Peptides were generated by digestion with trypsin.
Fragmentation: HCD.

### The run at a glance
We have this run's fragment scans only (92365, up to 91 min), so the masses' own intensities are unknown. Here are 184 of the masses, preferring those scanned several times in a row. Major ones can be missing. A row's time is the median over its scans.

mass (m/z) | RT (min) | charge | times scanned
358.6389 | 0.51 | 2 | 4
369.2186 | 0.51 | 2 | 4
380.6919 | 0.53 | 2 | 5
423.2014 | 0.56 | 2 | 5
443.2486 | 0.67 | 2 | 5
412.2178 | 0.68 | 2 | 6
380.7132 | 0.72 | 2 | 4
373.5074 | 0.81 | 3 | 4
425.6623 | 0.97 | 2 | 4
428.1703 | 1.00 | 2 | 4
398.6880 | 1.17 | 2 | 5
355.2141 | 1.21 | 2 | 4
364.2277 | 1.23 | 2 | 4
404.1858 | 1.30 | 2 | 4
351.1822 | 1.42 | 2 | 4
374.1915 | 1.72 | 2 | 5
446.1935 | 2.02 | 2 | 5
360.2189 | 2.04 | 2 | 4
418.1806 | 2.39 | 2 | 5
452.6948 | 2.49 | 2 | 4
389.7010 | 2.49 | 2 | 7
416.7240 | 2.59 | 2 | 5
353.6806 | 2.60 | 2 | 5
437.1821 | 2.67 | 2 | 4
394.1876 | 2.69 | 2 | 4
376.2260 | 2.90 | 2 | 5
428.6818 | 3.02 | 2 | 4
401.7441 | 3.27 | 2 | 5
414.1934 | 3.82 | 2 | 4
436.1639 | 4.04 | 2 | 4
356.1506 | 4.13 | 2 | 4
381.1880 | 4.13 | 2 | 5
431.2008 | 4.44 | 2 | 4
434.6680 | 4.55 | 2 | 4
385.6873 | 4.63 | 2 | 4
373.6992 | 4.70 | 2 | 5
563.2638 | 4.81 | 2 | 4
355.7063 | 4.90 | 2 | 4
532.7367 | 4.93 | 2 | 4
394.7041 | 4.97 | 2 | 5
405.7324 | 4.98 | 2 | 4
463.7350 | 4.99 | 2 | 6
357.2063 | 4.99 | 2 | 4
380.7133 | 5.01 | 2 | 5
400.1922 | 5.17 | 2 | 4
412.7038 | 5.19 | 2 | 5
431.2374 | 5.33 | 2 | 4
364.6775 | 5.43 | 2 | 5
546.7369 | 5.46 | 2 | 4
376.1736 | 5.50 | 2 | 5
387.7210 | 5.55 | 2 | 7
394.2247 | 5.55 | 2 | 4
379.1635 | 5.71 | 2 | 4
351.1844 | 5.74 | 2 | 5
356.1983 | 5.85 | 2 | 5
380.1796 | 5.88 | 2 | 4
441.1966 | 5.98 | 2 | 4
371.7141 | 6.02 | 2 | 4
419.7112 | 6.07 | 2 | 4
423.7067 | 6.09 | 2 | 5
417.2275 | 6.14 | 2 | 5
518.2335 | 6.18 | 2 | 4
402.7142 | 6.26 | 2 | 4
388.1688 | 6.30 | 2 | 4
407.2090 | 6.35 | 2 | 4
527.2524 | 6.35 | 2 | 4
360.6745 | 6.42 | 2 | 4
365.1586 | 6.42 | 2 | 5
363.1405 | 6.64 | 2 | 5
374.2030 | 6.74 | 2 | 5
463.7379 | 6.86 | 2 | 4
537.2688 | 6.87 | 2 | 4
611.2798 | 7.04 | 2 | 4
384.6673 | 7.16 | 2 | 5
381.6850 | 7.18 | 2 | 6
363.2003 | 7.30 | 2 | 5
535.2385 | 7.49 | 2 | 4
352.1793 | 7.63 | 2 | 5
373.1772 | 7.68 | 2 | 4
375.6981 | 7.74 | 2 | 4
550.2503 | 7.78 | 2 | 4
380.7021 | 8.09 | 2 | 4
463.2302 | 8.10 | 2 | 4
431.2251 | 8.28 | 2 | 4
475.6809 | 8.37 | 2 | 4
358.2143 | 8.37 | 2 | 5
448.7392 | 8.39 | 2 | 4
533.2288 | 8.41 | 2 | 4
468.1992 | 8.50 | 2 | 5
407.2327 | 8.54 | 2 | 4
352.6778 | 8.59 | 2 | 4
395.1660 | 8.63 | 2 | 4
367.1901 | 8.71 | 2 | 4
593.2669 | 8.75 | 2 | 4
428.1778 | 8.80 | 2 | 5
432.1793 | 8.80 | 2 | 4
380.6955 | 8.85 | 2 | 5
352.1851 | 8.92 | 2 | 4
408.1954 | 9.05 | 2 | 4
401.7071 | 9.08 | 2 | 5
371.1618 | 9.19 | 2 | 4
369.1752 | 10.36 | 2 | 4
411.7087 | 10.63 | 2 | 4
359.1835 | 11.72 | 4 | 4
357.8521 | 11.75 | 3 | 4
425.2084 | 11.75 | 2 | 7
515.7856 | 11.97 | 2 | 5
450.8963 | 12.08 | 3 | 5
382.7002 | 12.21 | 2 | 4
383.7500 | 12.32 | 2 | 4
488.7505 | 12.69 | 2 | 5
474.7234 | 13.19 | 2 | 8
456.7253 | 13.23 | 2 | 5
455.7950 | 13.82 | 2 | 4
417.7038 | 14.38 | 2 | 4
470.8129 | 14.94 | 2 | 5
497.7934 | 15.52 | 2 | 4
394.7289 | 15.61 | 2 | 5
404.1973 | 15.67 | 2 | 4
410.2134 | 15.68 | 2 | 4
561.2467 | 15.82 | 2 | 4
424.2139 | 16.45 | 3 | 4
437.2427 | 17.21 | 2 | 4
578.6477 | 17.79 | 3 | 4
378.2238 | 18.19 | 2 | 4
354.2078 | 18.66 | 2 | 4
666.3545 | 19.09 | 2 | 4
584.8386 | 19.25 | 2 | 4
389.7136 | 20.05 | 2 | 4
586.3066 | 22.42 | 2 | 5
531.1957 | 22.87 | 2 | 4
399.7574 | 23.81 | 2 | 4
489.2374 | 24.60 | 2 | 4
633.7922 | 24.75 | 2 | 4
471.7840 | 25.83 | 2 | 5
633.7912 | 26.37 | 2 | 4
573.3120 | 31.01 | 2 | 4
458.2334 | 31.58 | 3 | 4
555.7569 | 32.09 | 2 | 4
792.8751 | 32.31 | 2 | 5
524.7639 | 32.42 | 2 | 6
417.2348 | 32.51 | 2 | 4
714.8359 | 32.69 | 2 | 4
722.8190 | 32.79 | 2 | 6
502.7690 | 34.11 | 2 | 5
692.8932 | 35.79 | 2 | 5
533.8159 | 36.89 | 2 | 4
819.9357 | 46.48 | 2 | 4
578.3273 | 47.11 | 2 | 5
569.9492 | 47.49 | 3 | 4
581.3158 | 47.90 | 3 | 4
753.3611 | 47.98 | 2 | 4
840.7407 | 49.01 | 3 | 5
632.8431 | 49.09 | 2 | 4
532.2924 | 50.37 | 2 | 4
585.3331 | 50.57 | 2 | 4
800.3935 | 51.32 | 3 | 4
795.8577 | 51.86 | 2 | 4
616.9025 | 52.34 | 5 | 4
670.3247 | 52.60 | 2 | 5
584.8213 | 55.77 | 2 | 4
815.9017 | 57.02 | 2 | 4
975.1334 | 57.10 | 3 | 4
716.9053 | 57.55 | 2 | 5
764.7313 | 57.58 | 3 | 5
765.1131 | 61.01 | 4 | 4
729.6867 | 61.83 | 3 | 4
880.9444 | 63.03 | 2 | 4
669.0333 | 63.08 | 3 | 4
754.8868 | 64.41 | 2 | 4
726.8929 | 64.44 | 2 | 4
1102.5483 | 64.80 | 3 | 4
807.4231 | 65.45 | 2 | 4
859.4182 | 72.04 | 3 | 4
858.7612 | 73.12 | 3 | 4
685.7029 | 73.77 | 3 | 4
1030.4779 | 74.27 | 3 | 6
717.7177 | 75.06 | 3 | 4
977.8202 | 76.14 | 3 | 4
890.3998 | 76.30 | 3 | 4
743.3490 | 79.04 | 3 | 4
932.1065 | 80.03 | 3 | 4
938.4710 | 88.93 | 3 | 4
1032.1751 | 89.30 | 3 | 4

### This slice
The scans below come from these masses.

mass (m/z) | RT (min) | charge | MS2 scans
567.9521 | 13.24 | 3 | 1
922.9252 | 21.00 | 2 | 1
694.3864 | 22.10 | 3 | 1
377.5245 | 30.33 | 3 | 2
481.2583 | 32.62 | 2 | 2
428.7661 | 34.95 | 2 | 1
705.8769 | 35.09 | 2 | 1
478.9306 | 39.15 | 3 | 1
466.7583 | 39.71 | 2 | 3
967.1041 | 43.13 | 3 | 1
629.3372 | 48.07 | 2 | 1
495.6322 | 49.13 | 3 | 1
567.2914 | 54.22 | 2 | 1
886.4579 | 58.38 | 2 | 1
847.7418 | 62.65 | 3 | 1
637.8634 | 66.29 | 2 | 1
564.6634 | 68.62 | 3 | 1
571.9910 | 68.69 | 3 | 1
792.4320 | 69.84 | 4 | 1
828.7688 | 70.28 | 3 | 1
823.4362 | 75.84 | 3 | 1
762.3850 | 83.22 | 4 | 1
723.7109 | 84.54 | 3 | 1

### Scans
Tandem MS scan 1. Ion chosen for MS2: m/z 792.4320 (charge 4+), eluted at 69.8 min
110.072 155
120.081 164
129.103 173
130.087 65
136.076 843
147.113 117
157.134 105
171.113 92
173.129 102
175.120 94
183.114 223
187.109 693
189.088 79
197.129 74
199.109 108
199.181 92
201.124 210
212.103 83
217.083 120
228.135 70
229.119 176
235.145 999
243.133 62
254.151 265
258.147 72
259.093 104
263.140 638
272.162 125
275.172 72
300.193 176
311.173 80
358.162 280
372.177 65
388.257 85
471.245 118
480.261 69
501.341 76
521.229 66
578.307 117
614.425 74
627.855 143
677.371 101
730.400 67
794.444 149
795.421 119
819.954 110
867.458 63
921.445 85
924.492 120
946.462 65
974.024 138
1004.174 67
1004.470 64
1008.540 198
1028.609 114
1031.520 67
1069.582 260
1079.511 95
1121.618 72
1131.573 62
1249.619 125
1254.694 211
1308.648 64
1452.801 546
Interpretation: VPTPNVSVVDLVVNVEKKGISAEDVNAAFR
Match confidence: 0.90
Fragment ions:
120.08  immonium F
175.12  y1
197.13  b2
578.31  y5
677.37  y6
794.44  b8
867.46  y16++
921.45  y8
924.49  y17++
974.02  y18++
1008.54  b10
1079.51  y10
1121.62  b11
1249.62  y12

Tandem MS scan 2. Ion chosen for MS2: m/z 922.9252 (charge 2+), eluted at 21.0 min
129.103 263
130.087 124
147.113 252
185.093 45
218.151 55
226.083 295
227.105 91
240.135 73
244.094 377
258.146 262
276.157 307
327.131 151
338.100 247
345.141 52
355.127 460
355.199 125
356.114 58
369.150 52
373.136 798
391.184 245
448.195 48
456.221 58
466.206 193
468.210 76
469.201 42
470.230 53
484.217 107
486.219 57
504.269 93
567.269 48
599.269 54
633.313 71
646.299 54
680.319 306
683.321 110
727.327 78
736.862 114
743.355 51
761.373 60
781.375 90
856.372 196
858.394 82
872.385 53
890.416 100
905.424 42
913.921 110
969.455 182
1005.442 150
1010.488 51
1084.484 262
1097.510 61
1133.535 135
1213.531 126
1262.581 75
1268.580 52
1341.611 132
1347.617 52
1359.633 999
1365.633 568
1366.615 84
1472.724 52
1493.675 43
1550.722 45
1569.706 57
Interpretation: ENELPEKDEQEIDEK
Match confidence: 0.99
Fragment ions:
129.10  y1-H2O
130.09  y1-NH3
147.11  y1
226.08  b2-H2O
227.11  PE internal
244.09  b2
258.15  y2-H2O
276.16  y2
345.14  a3
355.13  b3-H2O
355.20  PEK internal
356.11  b3-NH3
373.14  b3
391.18  y3
468.21  b4-H2O
470.23  PEKD internal
486.22  b4
504.27  y4
567.27  y9++
599.27  PEKDE internal
633.31  y5
680.32  y11++
727.33  PEKDEQ internal
736.86  y12++
743.36  y6-H2O
761.37  y6
890.42  y7
913.92  precursor-H2O++
1005.44  y8
1084.48  b9
1133.54  y9
1262.58  y10
1341.61  y11-H2O
1359.63  y11
1472.72  y12
1569.71  b13

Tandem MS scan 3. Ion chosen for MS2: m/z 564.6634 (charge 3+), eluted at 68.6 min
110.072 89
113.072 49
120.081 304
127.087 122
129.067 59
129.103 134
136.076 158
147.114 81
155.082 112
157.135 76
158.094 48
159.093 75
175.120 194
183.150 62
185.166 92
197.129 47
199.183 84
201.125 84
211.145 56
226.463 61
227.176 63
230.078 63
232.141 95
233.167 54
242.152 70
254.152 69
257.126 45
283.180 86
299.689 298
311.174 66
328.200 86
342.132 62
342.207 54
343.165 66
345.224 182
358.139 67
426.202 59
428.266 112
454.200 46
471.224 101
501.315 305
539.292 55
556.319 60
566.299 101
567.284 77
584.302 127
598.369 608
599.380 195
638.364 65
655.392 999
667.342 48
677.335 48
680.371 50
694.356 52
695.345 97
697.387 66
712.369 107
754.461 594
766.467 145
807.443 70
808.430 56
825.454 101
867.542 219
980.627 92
Interpretation: GAIGANDLLIVGPGVLGR
Match confidence: 0.99
Fragment ions:
127.09  GP-CO internal
129.07  b2
155.08  GP internal
158.09  y1-NH3
175.12  y1
199.18  LL-CO internal
227.18  LL internal
230.08  ND internal
232.14  y2
242.15  b3
254.15  VGP internal
299.69  y6++
311.17  VGPG internal
328.20  y7++
342.21  DLL internal
343.17  NDL internal
345.22  y3
358.14  GAND internal
501.32  y5
598.37  y6
638.36  y7-NH3
655.39  y7
694.36  b8-H2O
695.35  b8-NH3
712.37  b8
754.46  y8
807.44  b9-H2O
808.43  b9-NH3
825.45  b9
867.54  y9
980.63  y10

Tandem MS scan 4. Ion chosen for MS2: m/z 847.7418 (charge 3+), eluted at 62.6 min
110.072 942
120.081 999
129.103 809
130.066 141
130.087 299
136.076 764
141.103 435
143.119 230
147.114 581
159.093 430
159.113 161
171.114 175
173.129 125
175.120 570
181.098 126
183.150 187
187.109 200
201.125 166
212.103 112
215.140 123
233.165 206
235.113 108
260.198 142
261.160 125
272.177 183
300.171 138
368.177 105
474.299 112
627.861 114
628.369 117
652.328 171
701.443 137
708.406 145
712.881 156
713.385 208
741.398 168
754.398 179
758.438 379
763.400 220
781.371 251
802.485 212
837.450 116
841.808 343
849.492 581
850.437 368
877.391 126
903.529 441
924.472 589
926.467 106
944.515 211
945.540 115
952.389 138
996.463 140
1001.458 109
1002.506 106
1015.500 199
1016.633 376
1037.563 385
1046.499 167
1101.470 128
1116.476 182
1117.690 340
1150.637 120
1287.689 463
Interpretation: MVHNGIEYGDM[+15.9949]QLISEAYDVLK
Match confidence: 0.99
Fragment ions:
110.07  immonium H
129.10  y1-H2O
130.09  y1-NH3
136.08  immonium Y
147.11  y1
260.20  y2
368.18  b3
474.30  y4
652.33  b6
708.41  y6
713.39  y12++
781.37  b7
837.45  y7
924.47  y8
1001.46  b9
1037.56  y9
1116.48  b10
1150.64  y10

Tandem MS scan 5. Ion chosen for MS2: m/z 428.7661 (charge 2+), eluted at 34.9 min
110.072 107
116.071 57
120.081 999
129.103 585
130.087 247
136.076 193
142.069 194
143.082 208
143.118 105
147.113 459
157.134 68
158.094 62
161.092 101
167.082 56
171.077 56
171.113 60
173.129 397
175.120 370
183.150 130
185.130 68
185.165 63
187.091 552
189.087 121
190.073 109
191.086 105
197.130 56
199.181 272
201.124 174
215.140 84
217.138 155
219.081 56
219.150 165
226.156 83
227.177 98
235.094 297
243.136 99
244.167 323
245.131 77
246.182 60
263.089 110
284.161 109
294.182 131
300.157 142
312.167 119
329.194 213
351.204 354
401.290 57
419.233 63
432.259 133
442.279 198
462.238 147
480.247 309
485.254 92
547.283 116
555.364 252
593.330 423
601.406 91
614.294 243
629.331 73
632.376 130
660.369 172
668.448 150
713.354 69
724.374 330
Interpretation: TSLLLPGR
Match confidence: 0.90
Fragment ions:
158.09  y1-NH3
161.09  a2
171.08  b2-H2O
175.12  y1
189.09  b2
284.16  b3-H2O
312.17  y3-NH3
329.19  y3
442.28  y4
555.36  y5
668.45  y6

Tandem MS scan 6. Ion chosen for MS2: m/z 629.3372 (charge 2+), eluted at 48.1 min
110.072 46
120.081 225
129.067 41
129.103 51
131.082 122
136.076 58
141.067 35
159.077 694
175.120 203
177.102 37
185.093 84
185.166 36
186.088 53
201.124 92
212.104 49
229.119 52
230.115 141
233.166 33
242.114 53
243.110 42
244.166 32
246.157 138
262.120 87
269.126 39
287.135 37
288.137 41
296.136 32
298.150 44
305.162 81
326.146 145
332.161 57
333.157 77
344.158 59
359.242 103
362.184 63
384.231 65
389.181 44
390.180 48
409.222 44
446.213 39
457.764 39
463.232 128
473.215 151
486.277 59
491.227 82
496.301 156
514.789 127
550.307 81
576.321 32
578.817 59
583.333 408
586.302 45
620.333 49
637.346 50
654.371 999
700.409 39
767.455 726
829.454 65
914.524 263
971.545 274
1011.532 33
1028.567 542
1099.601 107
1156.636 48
Interpretation: TGAGGFIASHIAR
Match confidence: 0.99
Fragment ions:
110.07  immonium H
120.08  immonium F
129.07  GA internal
131.08  a2
141.07  b2-H2O
159.08  b2
175.12  y1
186.09  GAG internal
212.10  b3-H2O
230.12  b3
243.11  GAGG internal
246.16  y2
262.12  GGF internal
269.13  b4-H2O
287.14  b4
296.14  ASH internal
326.15  b5-H2O
333.16  AGGF internal
344.16  b5
359.24  y3
384.23  y7++
409.22  IASH internal
457.76  y8++
463.23  a6
473.22  b6-H2O
486.28  y9++
491.23  b6
496.30  y4
514.79  y10++
550.31  y11++
578.82  y12++
583.33  y5
586.30  b7-H2O
620.33  precursor-H2O++
637.35  y6-NH3
654.37  y6
767.46  y7
914.52  y8
971.55  y9
1011.53  y10-NH3
1028.57  y10
1099.60  y11
1156.64  y12

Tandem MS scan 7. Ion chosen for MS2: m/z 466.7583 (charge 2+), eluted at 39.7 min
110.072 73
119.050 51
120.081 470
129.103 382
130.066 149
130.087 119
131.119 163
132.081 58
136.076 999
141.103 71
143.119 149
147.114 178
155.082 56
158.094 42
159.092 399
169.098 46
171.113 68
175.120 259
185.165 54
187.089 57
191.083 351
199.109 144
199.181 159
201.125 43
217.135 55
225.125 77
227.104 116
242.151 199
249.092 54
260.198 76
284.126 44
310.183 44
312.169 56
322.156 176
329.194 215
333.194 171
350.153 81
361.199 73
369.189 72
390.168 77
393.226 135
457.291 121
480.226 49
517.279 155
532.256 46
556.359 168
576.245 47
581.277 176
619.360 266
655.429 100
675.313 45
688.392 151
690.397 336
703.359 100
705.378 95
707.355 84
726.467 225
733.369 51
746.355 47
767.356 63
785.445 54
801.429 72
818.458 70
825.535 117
Interpretation: FPGEIELK
Match confidence: 0.40
Next best: FPGELELK, 0.40
Mass alone cannot separate the I and L versions.
Fragment ions, taking the likeliest candidate:
120.08  immonium F
129.10  y1-H2O
130.09  y1-NH3
147.11  y1
217.14  a2
260.20  y2
393.23  y7++
688.39  y6
785.45  y7

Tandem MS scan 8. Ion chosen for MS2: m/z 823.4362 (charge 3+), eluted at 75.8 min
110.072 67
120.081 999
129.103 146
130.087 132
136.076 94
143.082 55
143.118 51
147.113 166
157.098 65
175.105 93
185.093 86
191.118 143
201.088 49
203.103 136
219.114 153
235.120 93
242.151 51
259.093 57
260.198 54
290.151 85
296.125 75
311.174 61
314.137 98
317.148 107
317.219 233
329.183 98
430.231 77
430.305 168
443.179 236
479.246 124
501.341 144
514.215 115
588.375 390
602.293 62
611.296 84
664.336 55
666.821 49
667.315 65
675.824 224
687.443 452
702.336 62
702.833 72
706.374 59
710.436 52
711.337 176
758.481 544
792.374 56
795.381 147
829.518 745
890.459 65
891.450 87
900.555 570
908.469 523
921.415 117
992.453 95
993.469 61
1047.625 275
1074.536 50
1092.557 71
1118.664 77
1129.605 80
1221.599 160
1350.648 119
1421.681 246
Interpretation: TTNLPHMLPSEEAFAAAVSALGIK
Match confidence: 0.99
Fragment ions:
110.07  immonium H
120.08  immonium F
129.10  y1-H2O
130.09  y1-NH3
143.08  AA internal
147.11  y1
185.09  b2-H2O
191.12  AF-CO internal
201.09  EA internal
203.10  b2
219.11  AF internal
235.12  PH internal
242.15  AAV internal
259.09  EE internal
260.20  y2
290.15  AFA internal
296.13  PSE-H2O internal
311.17  TNL-H2O internal
314.14  PSE internal
317.15  b3
317.22  y3
329.18  TNL internal
430.23  b4
430.31  y4
443.18  PSEE internal
479.25  LPHM internal
501.34  y5
514.22  PSEEA internal
588.38  y6
602.29  b11-H2O++
666.82  b12-H2O++
667.32  b12-NH3++
675.82  b12++
687.44  y7
702.34  b13-H2O++
702.83  b13-NH3++
711.34  b13++
758.48  y8
795.38  b7
829.52  y9
890.46  b8-H2O
891.45  b8-NH3
900.56  y10
908.47  b8
1047.63  y11
1074.54  b10-H2O
1092.56  b10
1118.66  y12
1221.60  b11
1350.65  b12
1421.68  b13

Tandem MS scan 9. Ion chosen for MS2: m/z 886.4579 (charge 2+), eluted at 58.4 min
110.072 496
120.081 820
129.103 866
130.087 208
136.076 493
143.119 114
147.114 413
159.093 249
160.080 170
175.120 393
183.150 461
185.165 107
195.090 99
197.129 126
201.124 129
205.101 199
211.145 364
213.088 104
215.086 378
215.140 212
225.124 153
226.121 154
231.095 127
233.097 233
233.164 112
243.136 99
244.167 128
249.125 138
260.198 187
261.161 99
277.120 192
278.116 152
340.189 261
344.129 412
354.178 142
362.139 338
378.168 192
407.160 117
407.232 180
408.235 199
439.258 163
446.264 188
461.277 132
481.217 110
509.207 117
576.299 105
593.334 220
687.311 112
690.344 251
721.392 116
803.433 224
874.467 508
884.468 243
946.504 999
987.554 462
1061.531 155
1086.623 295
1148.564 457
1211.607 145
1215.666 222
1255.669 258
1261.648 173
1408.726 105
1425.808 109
Interpretation: GDSSPLEVIAINDTGGVK
Match confidence: 0.99
Fragment ions:
129.10  y1-H2O
130.09  y1-NH3
147.11  y1
461.28  y5
576.30  y6
690.34  y7
803.43  y8
874.47  y9
987.55  y10
1086.62  y11
1215.67  y12
1425.81  y14

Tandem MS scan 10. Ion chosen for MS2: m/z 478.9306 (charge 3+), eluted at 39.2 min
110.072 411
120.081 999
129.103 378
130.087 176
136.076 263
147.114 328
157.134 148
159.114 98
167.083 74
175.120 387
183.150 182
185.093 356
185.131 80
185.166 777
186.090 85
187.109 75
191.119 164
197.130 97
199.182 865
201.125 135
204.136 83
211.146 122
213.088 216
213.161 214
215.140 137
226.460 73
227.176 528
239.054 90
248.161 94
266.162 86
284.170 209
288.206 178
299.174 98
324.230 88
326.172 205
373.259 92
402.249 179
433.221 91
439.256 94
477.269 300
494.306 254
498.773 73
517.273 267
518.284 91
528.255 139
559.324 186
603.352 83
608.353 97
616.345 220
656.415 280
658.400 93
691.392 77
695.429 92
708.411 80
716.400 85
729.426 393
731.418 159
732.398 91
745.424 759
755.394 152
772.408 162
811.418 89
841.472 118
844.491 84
Interpretation: unassigned

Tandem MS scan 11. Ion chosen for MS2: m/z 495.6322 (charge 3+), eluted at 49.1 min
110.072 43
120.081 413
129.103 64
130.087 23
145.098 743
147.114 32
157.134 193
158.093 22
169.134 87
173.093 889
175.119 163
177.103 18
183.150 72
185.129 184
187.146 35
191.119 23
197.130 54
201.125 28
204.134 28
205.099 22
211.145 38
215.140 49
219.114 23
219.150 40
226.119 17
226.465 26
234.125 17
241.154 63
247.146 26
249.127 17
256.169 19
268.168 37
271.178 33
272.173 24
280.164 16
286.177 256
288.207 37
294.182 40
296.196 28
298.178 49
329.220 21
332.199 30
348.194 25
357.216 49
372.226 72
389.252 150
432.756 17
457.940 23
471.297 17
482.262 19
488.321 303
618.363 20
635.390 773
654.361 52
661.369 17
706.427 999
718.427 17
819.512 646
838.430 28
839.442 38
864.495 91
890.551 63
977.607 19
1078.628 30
Interpretation: LPPVTLPIHEALGK
Match confidence: 0.60
Fragment ions:
110.07  immonium H
129.10  y1-H2O
130.09  y1-NH3
147.11  y1
183.15  a2
204.13  y2
211.15  b2
389.25  b4-H2O
432.76  y8++
457.94  y13+++
654.36  y6
864.50  y8
1078.63  y10
Looks chimeric with: TALAFVTLR (2+, m/z 496.30): b2 173.09, y1 175.12, b3 286.18, y2 288.21, b4 357.22, y4 488.32, y5 635.39, y6 706.43, y7 819.51, y8 890.55

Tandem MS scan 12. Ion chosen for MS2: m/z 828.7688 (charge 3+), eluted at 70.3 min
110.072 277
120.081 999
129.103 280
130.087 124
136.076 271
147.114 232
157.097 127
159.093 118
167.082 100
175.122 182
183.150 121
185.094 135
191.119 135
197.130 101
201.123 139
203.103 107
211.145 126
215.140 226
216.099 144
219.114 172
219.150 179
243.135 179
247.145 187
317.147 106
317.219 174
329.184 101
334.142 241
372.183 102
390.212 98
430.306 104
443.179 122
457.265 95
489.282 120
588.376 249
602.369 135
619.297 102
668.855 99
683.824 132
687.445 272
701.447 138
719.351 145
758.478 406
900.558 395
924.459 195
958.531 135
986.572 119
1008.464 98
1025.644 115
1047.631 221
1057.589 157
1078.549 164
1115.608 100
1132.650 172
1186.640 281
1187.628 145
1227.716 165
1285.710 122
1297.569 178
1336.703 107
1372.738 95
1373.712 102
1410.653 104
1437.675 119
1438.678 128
Compared with scan 8, this peptide measures about 16.00 Da heavier. The peaks in common include that scan's y1, y3, y4, y6, y7, y8, y10 and y11. Moved by the same mass, divided by the ion's charge: that scan's b8 to 924.46, b12++ to 683.82, b13 to 1437.68, b13++ to 719.35.
Interpretation: TTNLPHM[+15.9949]LPSEEAFAAAVSALGIK
Match confidence: 0.99
Fragment ions:
110.07  immonium H
120.08  immonium F
129.10  y1-H2O
130.09  y1-NH3
147.11  y1
183.15  LP-CO internal
185.09  b2-H2O
191.12  AF-CO internal
203.10  b2
211.15  LP internal
216.10  TN internal
219.11  AF internal
317.15  b3
317.22  y3
329.18  TNL internal
430.31  y4
443.18  PSEE internal
588.38  y6
619.30  b11++
683.82  b12++
687.45  y7
719.35  b13++
758.48  y8
900.56  y10
924.46  b8
1047.63  y11
1437.68  b13
1438.68  b13 M+1
Looks chimeric with: LTLEPAAGGDQTTLEADVVLVSAGR (3+, m/z 828.44): b2 215.14, y4 390.21, b4 457.27, y5 489.28, y6 602.37, y10 986.57, y11 1115.61

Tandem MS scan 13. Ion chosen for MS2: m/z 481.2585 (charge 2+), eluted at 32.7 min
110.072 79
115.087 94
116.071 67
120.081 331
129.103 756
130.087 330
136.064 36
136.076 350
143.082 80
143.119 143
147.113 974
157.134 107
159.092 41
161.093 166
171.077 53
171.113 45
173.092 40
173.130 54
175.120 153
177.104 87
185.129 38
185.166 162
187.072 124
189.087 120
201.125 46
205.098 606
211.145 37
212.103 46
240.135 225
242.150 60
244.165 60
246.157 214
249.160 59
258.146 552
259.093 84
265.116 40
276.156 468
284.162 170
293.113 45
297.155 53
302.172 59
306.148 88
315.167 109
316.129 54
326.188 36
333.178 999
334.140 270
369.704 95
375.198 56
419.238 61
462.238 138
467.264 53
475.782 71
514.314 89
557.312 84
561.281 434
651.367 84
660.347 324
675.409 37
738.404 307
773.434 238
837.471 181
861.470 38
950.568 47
Interpretation: TSLVWEAR
Match confidence: 0.50
Next best: STLVWEAR, 0.40
Another sequence also explains some of the peaks.
Fragment ions, taking the likeliest candidate:
159.09  immonium W
161.09  a2
171.08  b2-H2O
175.12  y1
189.09  b2
246.16  y2
284.16  b3-H2O
302.17  b3
375.20  y3
561.28  y4
660.35  y5
773.43  y6

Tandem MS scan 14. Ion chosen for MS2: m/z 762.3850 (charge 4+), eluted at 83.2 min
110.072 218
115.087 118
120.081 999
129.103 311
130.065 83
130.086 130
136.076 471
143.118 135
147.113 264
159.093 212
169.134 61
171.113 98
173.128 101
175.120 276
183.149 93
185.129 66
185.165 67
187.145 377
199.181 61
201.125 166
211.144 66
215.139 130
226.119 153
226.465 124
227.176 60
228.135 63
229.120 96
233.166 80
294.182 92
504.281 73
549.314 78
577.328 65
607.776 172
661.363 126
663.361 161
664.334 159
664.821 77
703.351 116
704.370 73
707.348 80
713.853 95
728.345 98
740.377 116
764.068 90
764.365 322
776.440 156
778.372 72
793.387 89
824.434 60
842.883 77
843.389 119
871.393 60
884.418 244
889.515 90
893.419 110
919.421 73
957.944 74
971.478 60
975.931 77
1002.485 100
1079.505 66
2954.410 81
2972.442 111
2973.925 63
Interpretation: SDEERTPVYHIVEETFPQLLNIFNR
Match confidence: 0.90
Fragment ions:
110.07  immonium H
120.08  immonium F
136.08  immonium Y
175.12  y1
549.31  y4
607.78  b10++
663.36  y5
713.85  b12++
776.44  y6
778.37  b13++
842.88  b14++
843.39  b14++ M+1
884.42  b15-H2O++
889.52  y7
893.42  b15++
957.94  b16-H2O++
1079.51  b18++

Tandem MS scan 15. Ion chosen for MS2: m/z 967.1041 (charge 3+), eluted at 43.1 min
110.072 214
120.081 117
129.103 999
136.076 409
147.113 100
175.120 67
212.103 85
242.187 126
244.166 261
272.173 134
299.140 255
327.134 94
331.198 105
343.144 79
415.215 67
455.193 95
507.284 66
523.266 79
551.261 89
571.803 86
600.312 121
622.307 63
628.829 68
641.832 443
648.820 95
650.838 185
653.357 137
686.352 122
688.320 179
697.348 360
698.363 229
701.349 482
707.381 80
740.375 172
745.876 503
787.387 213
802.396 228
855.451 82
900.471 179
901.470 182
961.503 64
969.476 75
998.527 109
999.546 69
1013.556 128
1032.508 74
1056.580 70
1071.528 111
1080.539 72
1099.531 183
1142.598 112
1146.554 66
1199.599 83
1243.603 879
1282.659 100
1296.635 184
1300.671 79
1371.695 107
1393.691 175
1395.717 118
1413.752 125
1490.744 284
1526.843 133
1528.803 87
Interpretation: YYQAGSSEMFGSTPPPQSETTPFHPR
Match confidence: 0.90
Fragment ions:
110.07  immonium H
120.08  immonium F
136.08  immonium Y
175.12  y1
272.17  y2
299.14  a2
327.13  b2
455.19  b3
648.82  y11++
653.36  y5
697.35  y12++
745.88  y13++
787.39  y14-H2O++
855.45  y7
1071.53  y9
1296.64  y11
1393.69  y12
1490.74  y13

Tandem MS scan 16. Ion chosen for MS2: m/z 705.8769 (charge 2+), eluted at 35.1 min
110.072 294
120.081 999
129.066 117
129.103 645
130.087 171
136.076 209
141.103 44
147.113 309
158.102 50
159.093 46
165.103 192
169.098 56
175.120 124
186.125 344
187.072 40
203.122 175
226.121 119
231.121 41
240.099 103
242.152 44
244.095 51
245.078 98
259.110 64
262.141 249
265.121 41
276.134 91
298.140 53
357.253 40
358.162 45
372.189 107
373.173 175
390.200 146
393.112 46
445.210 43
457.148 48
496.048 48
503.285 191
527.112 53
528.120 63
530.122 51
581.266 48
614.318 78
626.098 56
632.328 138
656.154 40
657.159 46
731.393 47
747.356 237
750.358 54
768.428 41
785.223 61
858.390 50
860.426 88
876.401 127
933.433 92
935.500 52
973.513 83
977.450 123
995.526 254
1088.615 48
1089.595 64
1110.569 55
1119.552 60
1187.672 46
Interpretation: MVGKPAEFSFAVK
Match confidence: 0.90
Fragment ions:
120.08  immonium F
129.10  y1-H2O
130.09  y1-NH3
147.11  y1
203.12  a2
298.14  PAE internal
445.21  PAEF internal
860.43  b8
995.53  y9

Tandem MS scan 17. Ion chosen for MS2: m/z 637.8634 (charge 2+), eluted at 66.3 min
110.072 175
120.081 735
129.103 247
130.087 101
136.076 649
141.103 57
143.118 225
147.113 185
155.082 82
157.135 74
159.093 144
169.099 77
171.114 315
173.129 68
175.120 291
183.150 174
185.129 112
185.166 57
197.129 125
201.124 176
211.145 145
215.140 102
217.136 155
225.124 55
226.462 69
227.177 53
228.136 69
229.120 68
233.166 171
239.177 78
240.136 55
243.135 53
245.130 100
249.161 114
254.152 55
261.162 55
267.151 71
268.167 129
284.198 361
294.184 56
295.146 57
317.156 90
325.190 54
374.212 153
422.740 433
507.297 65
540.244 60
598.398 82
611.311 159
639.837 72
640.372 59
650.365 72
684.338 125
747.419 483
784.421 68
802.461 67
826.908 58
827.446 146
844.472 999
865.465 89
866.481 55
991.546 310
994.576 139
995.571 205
Interpretation: GLIFPPFTNIR
Match confidence: 0.85
Fragment ions:
120.08  immonium F
143.12  a2
171.11  b2
175.12  y1
217.14  FP-CO internal
227.18  LI internal
228.14  NI internal
233.17  IF-CO internal
245.13  FP internal
261.16  IF internal
284.20  b3
374.21  y6++
422.74  y7++
650.37  y5
747.42  y6
827.45  y7-NH3
844.47  y7
991.55  y8

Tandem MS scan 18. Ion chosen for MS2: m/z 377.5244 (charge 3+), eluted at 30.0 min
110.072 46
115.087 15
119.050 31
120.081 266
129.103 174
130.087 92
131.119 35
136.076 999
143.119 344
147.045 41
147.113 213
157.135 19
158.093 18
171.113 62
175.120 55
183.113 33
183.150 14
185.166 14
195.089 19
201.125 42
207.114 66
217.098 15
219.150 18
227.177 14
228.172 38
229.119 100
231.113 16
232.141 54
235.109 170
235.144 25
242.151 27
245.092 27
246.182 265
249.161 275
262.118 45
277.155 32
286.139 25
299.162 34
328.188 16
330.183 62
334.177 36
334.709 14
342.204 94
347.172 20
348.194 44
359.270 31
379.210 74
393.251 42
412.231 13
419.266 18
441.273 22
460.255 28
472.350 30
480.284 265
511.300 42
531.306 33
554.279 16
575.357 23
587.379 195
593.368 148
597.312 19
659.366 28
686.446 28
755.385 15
Interpretation: LDFGTHIDGR
Match confidence: 0.90
Fragment ions:
110.07  immonium H
120.08  immonium F
158.09  y1-NH3
175.12  y1
201.13  a2
229.12  b2
232.14  y2
299.16  y5++
347.17  y3
348.19  a3
460.26  y4
597.31  y5
755.39  y7

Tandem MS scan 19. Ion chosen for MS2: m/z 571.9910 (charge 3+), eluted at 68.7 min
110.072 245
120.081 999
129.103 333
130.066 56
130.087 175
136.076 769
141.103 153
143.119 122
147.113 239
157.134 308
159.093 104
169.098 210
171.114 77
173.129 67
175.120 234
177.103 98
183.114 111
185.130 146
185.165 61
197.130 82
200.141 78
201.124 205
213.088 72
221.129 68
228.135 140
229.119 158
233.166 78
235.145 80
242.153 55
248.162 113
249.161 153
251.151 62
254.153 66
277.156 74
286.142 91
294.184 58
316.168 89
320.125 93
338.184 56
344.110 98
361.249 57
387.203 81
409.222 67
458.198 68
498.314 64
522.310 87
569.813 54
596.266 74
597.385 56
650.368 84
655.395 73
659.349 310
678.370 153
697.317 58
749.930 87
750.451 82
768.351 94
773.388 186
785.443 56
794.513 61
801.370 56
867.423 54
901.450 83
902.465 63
Interpretation: unidentified

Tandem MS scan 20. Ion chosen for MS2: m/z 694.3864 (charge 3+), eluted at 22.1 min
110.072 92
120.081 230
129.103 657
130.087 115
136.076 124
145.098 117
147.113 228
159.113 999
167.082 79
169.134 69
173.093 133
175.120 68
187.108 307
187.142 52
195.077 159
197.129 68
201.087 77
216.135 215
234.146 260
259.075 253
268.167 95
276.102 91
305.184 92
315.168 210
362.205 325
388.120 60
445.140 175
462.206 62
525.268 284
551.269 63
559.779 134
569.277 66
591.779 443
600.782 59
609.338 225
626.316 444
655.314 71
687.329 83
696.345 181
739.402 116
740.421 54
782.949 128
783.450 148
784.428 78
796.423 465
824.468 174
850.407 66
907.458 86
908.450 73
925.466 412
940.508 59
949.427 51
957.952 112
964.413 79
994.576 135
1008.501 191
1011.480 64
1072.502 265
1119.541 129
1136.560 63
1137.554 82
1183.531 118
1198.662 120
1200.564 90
Interpretation: EATSKPVAVGFGISKPEHVK
Match confidence: 0.90
Fragment ions:
110.07  immonium H
120.08  immonium F
129.10  y1-H2O
130.09  y1-NH3
147.11  y1
173.09  a2
201.09  b2
609.34  y5
782.95  y15++
783.45  y15++ M+1
784.43  b8
824.47  y7
940.51  b10
994.58  y9
1198.66  y11
Looks chimeric with: SVQM[+15.9949]EGLTYGASK (2+, m/z 693.83): b2 187.11, y2 234.15, y3 305.18, b3 315.17, y4 362.21, b4 462.21, y5 525.27, y6 626.32, y7 739.40, y8 796.42, y9 925.47, y10 1072.50, y11 1200.56

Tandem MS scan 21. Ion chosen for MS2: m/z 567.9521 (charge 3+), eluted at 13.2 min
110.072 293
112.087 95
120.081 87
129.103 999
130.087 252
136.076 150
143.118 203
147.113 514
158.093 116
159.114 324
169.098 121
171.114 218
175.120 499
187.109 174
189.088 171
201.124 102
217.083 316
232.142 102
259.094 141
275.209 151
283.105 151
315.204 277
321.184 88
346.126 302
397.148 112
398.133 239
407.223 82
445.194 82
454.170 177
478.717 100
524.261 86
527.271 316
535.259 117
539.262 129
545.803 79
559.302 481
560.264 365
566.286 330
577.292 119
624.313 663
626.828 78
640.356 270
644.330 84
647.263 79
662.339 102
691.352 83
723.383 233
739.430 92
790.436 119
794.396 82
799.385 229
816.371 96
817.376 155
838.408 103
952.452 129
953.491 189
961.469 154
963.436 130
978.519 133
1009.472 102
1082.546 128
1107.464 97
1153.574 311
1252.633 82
Interpretation: KIESDSSSEVITHNR
Match confidence: 0.90
Fragment ions:
110.07  immonium H
112.09  immonium R-NH3
158.09  y1-NH3
175.12  y1
527.27  y4
640.36  y5
739.43  y6
816.37  b8-H2O
963.44  b9

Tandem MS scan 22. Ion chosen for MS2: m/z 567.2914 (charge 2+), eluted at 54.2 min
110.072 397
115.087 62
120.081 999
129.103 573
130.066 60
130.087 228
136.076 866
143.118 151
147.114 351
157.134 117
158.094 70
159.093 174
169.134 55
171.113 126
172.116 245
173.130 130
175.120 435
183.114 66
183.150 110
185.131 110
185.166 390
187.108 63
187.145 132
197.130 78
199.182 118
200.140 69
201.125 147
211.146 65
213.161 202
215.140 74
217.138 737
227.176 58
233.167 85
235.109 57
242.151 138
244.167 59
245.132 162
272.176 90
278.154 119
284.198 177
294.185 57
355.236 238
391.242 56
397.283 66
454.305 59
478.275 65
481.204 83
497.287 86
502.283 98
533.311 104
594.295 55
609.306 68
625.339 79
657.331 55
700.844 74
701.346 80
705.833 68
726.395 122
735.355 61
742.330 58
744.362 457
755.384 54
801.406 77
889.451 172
Interpretation: MLYTFSIMK
Match confidence: 0.99
Fragment ions:
120.08  immonium F
129.10  y1-H2O
130.09  y1-NH3
136.08  immonium Y
147.11  y1
217.14  a2
245.13  b2
278.15  y2
391.24  y3
478.28  y4
625.34  y5
726.40  y6
889.45  y7

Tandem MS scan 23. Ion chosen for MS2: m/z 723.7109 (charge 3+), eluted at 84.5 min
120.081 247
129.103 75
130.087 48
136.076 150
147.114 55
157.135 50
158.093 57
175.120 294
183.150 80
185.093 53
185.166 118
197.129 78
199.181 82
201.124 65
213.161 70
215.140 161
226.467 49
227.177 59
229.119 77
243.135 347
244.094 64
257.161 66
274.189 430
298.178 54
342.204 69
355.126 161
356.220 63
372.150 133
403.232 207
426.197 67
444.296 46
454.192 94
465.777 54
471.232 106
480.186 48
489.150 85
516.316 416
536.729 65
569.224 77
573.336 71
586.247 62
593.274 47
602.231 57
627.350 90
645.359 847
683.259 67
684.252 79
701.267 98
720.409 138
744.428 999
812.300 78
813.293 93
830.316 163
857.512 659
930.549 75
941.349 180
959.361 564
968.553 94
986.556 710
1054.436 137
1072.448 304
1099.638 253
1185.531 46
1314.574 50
Interpretation: AGLSPENLGDDLGPLFEAVVR
Match confidence: 0.90
Fragment ions:
120.08  immonium F
158.09  y1-NH3
175.12  y1
257.16  y2-NH3
274.19  y2
444.30  y4
465.78  y8++
573.34  y5
720.41  y6
930.55  y8
Looks chimeric with: QDQVDDEELLELVELEVR (3+, m/z 724.36): b2 244.09, y3 403.23, y4 516.32, b5 586.25, y5 645.36, y6 744.43, b7 830.32, y7 857.51, b8 959.36, y8 986.56, b9 1072.45, y9 1099.64, b10 1185.53, b11 1314.57

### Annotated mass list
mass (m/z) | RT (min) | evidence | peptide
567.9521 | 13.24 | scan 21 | KIESDSSSEVITHNR
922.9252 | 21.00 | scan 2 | ENELPEKDEQEIDEK
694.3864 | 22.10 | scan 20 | EATSKPVAVGFGISKPEHVK
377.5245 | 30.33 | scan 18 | LDFGTHIDGR
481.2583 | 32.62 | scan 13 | TSLVWEAR (uncertain)
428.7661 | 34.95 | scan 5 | TSLLLPGR
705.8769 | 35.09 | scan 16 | MVGKPAEFSFAVK
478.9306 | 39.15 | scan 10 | unknown
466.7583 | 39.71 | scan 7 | FPGEIELK (I or L uncertain)
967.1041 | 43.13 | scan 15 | YYQAGSSEMFGSTPPPQSETTPFHPR
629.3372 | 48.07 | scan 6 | TGAGGFIASHIAR
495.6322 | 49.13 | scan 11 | LPPVTLPIHEALGK (uncertain)
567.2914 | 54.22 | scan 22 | MLYTFSIMK
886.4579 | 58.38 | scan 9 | GDSSPLEVIAINDTGGVK
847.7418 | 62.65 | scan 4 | MVHNGIEYGDM[+15.9949]QLISEAYDVLK
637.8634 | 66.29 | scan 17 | GLIFPPFTNIR
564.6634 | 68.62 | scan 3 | GAIGANDLLIVGPGVLGR
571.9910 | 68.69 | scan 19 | unknown
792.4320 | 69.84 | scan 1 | VPTPNVSVVDLVVNVEKKGISAEDVNAAFR
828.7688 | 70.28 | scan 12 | TTNLPHM[+15.9949]LPSEEAFAAAVSALGIK
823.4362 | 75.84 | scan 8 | TTNLPHMLPSEEAFAAAVSALGIK
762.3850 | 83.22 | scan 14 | SDEERTPVYHIVEETFPQLLNIFNR
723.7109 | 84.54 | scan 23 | AGLSPENLGDDLGPLFEAVVR